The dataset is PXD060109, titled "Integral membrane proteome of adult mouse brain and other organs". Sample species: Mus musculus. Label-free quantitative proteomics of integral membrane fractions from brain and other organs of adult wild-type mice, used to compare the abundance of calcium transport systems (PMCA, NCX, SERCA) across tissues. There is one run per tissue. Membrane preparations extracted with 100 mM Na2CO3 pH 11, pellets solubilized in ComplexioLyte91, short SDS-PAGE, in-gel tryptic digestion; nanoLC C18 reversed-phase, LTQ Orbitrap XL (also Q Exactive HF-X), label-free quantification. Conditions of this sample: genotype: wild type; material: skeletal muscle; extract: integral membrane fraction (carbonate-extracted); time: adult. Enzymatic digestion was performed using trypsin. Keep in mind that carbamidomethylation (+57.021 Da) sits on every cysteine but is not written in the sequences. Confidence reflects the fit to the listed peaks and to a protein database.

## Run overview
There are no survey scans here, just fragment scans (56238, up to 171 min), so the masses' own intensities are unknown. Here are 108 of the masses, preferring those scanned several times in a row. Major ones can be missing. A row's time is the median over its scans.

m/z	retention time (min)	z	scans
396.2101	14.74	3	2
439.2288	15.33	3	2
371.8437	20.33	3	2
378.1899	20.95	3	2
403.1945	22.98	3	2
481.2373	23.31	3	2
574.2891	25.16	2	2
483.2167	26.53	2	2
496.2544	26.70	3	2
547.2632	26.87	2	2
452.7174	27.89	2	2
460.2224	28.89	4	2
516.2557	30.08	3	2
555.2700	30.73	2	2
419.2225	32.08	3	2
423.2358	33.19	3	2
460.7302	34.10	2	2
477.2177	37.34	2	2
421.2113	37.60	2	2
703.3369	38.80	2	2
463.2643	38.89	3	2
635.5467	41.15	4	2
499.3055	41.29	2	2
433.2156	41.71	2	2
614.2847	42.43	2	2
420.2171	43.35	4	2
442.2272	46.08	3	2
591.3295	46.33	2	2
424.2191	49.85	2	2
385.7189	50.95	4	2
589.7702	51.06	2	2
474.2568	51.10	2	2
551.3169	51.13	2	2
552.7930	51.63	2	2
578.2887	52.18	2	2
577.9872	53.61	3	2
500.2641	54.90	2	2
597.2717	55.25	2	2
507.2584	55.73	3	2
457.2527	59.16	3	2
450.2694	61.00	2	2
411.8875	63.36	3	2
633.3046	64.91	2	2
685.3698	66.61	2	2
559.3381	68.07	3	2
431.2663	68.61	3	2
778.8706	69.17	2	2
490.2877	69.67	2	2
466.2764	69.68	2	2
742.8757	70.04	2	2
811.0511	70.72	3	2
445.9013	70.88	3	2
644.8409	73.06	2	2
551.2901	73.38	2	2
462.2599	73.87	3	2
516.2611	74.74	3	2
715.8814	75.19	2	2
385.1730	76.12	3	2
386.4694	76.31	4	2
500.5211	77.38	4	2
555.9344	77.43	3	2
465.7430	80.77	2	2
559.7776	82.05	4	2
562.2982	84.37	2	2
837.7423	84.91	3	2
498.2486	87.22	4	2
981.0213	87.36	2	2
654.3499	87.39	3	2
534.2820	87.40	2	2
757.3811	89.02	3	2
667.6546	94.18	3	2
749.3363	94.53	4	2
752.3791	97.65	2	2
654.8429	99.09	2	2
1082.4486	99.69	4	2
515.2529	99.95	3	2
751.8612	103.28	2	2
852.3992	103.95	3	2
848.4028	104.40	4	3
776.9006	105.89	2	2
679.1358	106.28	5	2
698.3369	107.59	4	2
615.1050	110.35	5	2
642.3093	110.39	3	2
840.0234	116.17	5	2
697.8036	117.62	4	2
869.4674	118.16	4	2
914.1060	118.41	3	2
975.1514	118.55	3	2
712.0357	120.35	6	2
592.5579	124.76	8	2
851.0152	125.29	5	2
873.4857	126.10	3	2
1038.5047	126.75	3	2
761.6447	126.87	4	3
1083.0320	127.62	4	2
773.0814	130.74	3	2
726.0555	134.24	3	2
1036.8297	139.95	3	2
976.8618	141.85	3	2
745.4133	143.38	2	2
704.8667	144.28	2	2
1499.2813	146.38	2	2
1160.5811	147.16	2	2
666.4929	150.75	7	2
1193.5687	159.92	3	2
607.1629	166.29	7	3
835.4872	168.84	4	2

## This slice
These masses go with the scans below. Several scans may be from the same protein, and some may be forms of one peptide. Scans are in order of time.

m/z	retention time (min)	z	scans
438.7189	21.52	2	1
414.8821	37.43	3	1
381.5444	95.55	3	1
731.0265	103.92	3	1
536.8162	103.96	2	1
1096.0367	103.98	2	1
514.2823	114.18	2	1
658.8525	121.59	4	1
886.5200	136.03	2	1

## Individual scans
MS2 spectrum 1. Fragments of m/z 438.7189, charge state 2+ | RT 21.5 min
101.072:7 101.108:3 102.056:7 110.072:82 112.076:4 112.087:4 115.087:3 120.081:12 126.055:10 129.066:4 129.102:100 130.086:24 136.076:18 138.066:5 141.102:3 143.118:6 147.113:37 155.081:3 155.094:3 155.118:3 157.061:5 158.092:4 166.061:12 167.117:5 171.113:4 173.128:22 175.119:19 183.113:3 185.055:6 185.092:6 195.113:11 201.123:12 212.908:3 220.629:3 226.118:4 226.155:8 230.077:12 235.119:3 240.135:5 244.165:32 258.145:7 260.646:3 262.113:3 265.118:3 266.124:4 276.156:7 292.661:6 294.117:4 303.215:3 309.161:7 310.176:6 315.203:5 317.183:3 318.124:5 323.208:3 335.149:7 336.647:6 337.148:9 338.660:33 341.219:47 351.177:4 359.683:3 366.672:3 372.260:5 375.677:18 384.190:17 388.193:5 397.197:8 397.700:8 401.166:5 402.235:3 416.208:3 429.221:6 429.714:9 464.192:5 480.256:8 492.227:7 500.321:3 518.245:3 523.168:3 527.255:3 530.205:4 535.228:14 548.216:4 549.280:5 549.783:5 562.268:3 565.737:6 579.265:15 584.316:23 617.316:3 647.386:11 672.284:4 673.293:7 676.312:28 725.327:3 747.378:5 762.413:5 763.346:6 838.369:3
Putative IDs:
1. LSPSSEEK (very high, 99%)
Source protein: DnaJ homolog subfamily B member 2 (Dnajb2, Q9QYI5)
Assignments:
147.113,y1
276.156,y2
492.227,y4
579.265,y5
676.312,y6
338.660,y6++
763.346,y7
201.123,b2
129.102,y1-H2O
130.086,y1-NH3
258.145,y2-H2O
183.113,b2-H2O
173.128,a2
429.714,p-H2O++
401.166,int PSSE
530.205,int PSSEE
101.108,imm(K)
102.056,imm(E)

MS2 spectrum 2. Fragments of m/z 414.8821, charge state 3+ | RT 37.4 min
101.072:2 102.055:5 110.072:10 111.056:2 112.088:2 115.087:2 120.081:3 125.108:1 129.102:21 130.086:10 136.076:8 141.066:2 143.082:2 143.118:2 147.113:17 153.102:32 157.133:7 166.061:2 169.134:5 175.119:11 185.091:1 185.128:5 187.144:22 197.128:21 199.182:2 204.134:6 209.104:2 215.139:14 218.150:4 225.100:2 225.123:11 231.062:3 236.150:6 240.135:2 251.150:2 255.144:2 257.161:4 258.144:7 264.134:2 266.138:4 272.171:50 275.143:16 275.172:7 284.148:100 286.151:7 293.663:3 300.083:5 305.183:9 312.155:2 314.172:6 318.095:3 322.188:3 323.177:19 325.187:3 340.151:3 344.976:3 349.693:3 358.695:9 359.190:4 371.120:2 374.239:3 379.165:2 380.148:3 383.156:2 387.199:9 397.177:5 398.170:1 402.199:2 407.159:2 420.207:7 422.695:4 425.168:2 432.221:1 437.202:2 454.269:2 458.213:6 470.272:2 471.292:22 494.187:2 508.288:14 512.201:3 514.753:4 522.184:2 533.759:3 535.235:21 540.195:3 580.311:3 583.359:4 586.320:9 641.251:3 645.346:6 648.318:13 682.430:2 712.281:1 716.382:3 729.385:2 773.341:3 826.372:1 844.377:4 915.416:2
Putative IDs:
1. TLLAAGD[Dehydrated]KDGDGK (very low, 35%)
2. TLLAAGDKD[Dehydrated]GDGK (very low, 25%)
3. TLLAAGDKDGD[Dehydrated]GK (very low, 25%)
Too few site-determining ions to place the modification firmly.
Source protein: Parvalbumin alpha (Pvalb, P32848)
Assignments under the best match:
147.113,y1
204.134,y2
773.341,y8
844.377,y9
422.695,y9++
915.416,y10
458.213,y10++
514.753,y11++
215.139,b2
129.102,y1-H2O
130.086,y1-NH3
826.372,y9-H2O
197.128,b2-H2O
187.144,a2

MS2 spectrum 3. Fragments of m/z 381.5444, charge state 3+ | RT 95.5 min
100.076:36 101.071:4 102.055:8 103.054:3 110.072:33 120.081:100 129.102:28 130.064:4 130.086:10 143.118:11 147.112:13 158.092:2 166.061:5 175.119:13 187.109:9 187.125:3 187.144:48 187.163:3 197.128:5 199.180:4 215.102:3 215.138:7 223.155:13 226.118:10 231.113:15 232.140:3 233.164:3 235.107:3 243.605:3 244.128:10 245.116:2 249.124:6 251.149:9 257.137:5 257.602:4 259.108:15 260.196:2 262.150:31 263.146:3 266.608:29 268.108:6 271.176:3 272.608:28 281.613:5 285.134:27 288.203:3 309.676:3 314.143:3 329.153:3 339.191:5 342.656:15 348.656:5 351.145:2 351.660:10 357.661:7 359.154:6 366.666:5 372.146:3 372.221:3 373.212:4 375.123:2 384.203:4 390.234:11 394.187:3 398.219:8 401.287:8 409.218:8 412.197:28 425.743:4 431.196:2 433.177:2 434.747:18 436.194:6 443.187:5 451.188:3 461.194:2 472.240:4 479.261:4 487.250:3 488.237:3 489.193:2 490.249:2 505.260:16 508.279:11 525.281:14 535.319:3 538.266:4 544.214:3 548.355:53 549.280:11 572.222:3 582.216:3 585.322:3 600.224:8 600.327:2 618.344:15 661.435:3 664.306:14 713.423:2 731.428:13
Putative IDs:
1. [Formyl]-VFHILDKDK (high, 85%)
Source protein: Parvalbumin alpha (Pvalb, P32848)
Assignments:
147.112,y1
390.234,y3
505.260,y4
618.344,y5
309.676,y5++
731.428,y6
434.747,y7++
508.279,y8++
339.191,y8+++
412.197,b3
525.281,b4
263.146,b4++
129.102,y1-H2O
130.086,y1-NH3
244.128,y2-H2O
245.116,y2-NH3
372.221,y3-H2O
187.109,y3-NH3++
487.250,y4-H2O
488.237,y4-NH3
713.423,y6-H2O
425.743,y7-H2O++
394.187,b3-H2O
490.249,b8-NH3++
100.076,a1
384.203,a3
359.154,int DKD
398.219,int FHI
472.240,int LDKD
479.261,int HILD
110.072,imm(H)
120.081,imm(F)

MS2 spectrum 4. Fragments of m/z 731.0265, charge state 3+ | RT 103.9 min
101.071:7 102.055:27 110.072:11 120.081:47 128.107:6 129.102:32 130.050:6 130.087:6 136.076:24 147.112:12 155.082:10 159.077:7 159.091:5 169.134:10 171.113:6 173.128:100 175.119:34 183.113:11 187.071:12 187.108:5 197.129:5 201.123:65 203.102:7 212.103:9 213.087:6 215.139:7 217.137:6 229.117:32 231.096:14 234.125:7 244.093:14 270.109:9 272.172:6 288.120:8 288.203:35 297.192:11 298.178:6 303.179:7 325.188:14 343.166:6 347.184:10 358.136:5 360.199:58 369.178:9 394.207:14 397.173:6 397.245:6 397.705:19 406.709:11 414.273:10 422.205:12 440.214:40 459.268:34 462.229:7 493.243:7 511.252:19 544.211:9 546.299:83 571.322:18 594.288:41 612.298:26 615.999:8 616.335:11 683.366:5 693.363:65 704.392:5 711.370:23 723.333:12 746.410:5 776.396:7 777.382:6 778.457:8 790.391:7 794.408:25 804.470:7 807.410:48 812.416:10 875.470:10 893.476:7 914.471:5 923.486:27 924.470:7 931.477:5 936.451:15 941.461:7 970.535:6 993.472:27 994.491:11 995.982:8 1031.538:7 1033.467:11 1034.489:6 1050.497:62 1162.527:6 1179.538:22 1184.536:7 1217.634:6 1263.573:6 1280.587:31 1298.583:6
Putative IDs:
1. SLPGGLDATVTEGGENFSVGQR (very high, 99%)
Source protein: ATP-binding cassette sub-family C member 9 (Abcc9, P70170)
Assignments:
175.119,y1
303.179,y2
360.199,y3
459.268,y4
546.299,y5
693.363,y6
347.184,y6++
807.410,y7
936.451,y8
993.472,y9
1050.497,y10
1179.538,y11
1280.587,y12
995.982,y20++
201.123,b2
298.178,b3
711.370,b8
812.416,b9
790.391,y7-NH3
1033.467,y10-NH3
183.113,b2-H2O
394.207,b5-H2O
794.408,b9-H2O
893.476,b10-H2O
173.128,a2
155.082,int PG
159.077,int DA-CO
171.113,int GL
187.071,int DA
187.108,int SV
203.102,int TE-CO
212.103,int PGG
213.087,int TE-H2O
229.117,int LD
231.096,int TE
244.093,int EN
270.109,int DAT-H2O
288.120,int DAT
325.188,int LPGG
358.136,int GGEN
440.214,int PGGLD
511.252,int PGGLDA
101.071,imm(Q)
102.055,imm(E)
120.081,imm(F)

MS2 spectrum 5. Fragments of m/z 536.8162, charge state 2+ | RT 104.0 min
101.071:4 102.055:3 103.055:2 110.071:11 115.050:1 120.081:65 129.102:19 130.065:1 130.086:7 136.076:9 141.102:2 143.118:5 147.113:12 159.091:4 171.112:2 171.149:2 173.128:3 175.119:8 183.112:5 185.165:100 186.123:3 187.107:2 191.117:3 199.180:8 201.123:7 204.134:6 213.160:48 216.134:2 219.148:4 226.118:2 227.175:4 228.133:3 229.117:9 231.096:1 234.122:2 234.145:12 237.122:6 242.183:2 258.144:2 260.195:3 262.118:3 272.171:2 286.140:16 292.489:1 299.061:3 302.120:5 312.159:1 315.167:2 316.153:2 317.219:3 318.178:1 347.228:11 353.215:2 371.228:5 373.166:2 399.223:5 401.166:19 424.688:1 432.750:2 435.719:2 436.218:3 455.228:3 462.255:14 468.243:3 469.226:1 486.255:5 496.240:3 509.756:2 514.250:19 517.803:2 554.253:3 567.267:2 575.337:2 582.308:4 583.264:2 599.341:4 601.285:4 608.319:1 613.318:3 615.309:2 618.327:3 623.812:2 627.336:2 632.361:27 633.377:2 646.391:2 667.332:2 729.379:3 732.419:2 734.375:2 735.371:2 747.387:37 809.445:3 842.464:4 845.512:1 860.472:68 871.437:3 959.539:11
Putative IDs:
1. IVIDGIDISK (very high, 99%)
Source protein: ATP-binding cassette sub-family C member 9 (Abcc9, P70170)
Assignments:
147.113,y1
234.145,y2
347.228,y3
462.255,y4
575.337,y5
632.361,y6
747.387,y7
860.472,y8
959.539,y9
213.160,b2
129.102,y1-H2O
130.086,y1-NH3
216.134,y2-H2O
729.379,y7-H2O
842.464,y8-H2O
185.165,a2
143.118,int GI-CO
171.112,int GI
173.128,int IS-CO
183.112,int IS-H2O
201.123,int IS
229.117,int ID
286.140,int IDG
399.223,int IDGI
401.166,int DGID

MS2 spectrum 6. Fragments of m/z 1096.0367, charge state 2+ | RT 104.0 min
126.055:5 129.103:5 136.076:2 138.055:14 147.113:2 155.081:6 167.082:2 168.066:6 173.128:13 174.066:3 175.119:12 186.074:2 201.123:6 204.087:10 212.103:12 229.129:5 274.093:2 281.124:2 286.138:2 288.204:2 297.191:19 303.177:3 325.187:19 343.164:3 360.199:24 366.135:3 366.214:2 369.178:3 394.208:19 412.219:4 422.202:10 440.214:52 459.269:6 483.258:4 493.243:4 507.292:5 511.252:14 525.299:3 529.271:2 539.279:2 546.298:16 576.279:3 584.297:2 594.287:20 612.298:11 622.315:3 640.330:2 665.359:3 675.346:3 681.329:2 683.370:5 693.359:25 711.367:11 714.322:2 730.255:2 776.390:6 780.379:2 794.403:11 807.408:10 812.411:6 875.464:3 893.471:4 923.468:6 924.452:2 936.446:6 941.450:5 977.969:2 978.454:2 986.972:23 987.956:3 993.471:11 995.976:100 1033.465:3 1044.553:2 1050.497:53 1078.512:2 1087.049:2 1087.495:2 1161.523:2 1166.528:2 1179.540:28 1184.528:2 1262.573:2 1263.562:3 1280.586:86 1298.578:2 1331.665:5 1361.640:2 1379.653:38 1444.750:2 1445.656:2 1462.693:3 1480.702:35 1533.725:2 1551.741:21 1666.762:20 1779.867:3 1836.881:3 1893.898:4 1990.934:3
The same neutral mass as scan 4, in a different charge state and at about the same time. Shared peaks include that scan's y5, y7, y8, y9, y10, y11, y12 and y20++.
Putative IDs:
1. SLPGGLDATVTEGGENFSVGQR (very high, 99%)
Source protein: ATP-binding cassette sub-family C member 9 (Abcc9, P70170)
Assignments:
175.119,y1
303.177,y2
360.199,y3
459.269,y4
546.298,y5
807.408,y7
936.446,y8
993.471,y9
1050.497,y10
1179.540,y11
1280.586,y12
1379.653,y13
1480.702,y14
1551.741,y15
1666.762,y16
1779.867,y17
1836.881,y18
1893.898,y19
1990.934,y20
995.976,y20++
201.123,b2
412.219,b5
525.299,b6
640.330,b7
711.367,b8
812.411,b9
529.271,y5-NH3
1033.465,y10-NH3
1161.523,y11-H2O
1262.573,y12-H2O
1263.562,y12-NH3
1361.640,y13-H2O
681.329,y13-H2O++
1462.693,y14-H2O
1533.725,y15-H2O
986.972,y20-H2O++
394.208,b5-H2O
507.292,b6-H2O
622.315,b7-H2O
794.403,b9-H2O
893.471,b10-H2O
173.128,a2
683.370,a8
155.081,int PG
212.103,int PGG
286.138,int GLD
325.187,int LPGG
343.164,int GGLD
440.214,int PGGLD
511.252,int PGGLDA

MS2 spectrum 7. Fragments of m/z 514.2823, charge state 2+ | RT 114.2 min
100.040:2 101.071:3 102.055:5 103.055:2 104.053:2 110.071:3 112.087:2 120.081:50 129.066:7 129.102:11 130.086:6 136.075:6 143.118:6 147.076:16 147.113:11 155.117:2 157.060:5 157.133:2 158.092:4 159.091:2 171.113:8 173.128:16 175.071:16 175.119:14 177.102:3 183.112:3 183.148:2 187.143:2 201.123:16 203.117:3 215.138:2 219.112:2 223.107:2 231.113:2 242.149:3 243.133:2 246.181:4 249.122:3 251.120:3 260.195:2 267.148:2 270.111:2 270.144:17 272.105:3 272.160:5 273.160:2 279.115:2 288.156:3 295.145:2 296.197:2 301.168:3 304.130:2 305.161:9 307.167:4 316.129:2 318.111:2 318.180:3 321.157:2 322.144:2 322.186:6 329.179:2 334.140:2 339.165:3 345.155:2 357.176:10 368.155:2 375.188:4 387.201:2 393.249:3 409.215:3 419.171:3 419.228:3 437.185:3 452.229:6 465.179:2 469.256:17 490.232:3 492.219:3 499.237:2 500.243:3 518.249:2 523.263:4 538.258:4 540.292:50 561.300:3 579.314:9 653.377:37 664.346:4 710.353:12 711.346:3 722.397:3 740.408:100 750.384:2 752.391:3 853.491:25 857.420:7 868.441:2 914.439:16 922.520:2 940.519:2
Putative IDs:
1. SSLSLAFFR (very high, 99%)
Source protein: ATP-binding cassette sub-family C member 9 (Abcc9, P70170)
Assignments:
175.119,y1
322.186,y2
469.256,y3
540.292,y4
653.377,y5
740.408,y6
853.491,y7
940.519,y8
175.071,b2
288.156,b3
375.188,b4
158.092,y1-NH3
305.161,y2-NH3
452.229,y3-NH3
523.263,y4-NH3
722.397,y6-H2O
922.520,y8-H2O
157.060,b2-H2O
270.144,b3-H2O
357.176,b4-H2O
147.076,a2
173.128,int SL-CO
183.112,int SL-H2O
201.123,int SL
219.112,int AF
267.148,int FF-CO
272.160,int SLA
295.145,int FF
419.228,int SLAF
112.087,imm(R-NH3)
120.081,imm(F)

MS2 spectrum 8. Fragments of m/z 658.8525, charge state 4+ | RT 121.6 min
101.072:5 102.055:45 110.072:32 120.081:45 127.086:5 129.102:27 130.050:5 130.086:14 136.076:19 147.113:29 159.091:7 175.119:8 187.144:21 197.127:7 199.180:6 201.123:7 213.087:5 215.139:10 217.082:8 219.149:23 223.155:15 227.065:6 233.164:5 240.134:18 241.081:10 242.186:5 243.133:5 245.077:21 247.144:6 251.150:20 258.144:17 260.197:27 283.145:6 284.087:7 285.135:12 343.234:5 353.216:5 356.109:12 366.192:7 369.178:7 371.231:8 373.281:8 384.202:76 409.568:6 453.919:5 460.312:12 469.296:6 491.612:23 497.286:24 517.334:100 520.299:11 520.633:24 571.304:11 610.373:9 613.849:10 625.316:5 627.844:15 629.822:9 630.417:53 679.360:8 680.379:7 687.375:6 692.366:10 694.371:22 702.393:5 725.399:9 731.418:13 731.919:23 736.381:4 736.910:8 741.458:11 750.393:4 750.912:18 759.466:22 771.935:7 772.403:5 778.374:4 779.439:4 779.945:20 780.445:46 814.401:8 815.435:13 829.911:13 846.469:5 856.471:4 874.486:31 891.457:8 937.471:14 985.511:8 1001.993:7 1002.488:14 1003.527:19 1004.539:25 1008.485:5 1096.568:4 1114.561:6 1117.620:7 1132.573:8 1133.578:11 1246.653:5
Putative IDs:
1. VFHILDKDKSGFIEEDELGSILK (very high, 99%)
Source protein: Parvalbumin alpha (Pvalb, P32848)
Assignments:
147.113,y1
260.197,y2
373.281,y3
187.144,y3++
460.312,y4
517.334,y5
630.417,y6
759.466,y7
874.486,y8
1003.527,y9
1132.573,y10
247.144,b2
384.202,b3
497.286,b4
610.373,b5
725.399,b6
694.371,b12++
750.912,b13++
815.435,b14++
937.471,b16++
625.316,b16+++
1001.993,b17++
129.102,y1-H2O
130.086,y1-NH3
242.186,y2-H2O
371.231,y7-H2O++
856.471,y8-H2O
985.511,y9-H2O
1114.561,y10-H2O
366.192,b3-H2O
219.149,a2
201.123,int SI
215.139,int IE-CO
217.082,int ED-CO
223.155,int HI-CO
227.065,int ED-H2O
240.134,int LGS-H2O
243.133,int IE
245.077,int ED
251.150,int HI
258.144,int LGS
285.135,int FH
102.055,imm(E)
110.072,imm(H)
120.081,imm(F)
1002.488,b17++ iso1
1133.578,y10 iso1

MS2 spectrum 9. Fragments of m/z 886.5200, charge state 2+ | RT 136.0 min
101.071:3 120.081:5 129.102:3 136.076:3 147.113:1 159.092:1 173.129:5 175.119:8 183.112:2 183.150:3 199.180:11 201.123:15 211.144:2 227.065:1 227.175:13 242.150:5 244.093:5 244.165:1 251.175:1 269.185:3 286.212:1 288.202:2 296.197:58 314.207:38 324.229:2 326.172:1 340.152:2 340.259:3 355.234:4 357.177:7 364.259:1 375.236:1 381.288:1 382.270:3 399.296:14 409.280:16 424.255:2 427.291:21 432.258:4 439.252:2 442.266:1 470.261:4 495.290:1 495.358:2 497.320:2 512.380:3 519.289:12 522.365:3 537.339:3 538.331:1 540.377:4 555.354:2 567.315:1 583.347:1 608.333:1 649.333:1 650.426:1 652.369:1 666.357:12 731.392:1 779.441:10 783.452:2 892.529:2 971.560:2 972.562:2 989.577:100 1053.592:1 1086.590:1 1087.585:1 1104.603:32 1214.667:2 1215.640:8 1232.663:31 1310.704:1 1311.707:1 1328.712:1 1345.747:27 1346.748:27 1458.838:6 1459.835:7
Putative IDs:
1. LSIILQDPILFSGSIR (very high, 99%)
Source protein: ATP-binding cassette sub-family C member 9 (Abcc9, P70170)
Assignments:
175.119,y1
288.202,y2
375.236,y3
432.258,y4
519.289,y5
666.357,y6
779.441,y7
892.529,y8
989.577,y9
495.290,y9++
1104.603,y10
1232.663,y11
1345.747,y12
1458.838,y13
201.123,b2
314.207,b3
427.291,b4
540.377,b5
649.333,y6-NH3
971.560,y9-H2O
1086.590,y10-H2O
1087.585,y10-NH3
1215.640,y11-NH3
1328.712,y12-NH3
183.112,b2-H2O
296.197,b3-H2O
409.280,b4-H2O
522.365,b5-H2O
650.426,b6-H2O
173.129,a2
286.212,a3
399.296,a4
512.380,a5
183.150,int PI-CO
199.180,int II-CO
211.144,int PI
227.175,int II
242.150,int LQ
244.093,int QD
324.229,int PIL
326.172,int DPI
340.259,int IIL
355.234,int ILQ
357.177,int LQD
439.252,int DPIL
470.261,int ILQD
101.071,imm(Q)
120.081,imm(F)
972.562,y9-H2O iso1
1346.748,y12 iso1
1459.835,y13 iso1

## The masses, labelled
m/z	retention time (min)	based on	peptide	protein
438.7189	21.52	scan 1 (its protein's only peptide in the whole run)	LSPSSEEK	Dnajb2 (rests on one peptide)
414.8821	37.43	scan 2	TLLAAGD[Dehydrated]KDGDGK (site uncertain)	Pvalb
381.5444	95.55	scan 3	[Formyl]-VFHILDKDK	Pvalb
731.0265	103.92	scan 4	SLPGGLDATVTEGGENFSVGQR	Abcc9
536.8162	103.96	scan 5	IVIDGIDISK	Abcc9
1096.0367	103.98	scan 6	SLPGGLDATVTEGGENFSVGQR	Abcc9
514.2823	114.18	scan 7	SSLSLAFFR	Abcc9
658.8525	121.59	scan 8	VFHILDKDKSGFIEEDELGSILK	Pvalb
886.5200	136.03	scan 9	LSIILQDPILFSGSIR	Abcc9

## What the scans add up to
- Scans 2, 3 and 8: 3 peptides of Parvalbumin alpha (Pvalb, P32848). These scans cover residues 47-69 and 85-97 of its 110 residues.
- Scans 4, 5, 6, 7 and 9: 4 peptides of ATP-binding cassette sub-family C member 9 (Abcc9, P70170). These scans cover residues 1350-1358, 1367-1376, 1386-1401 and 1430-1451 of its 1546 residues.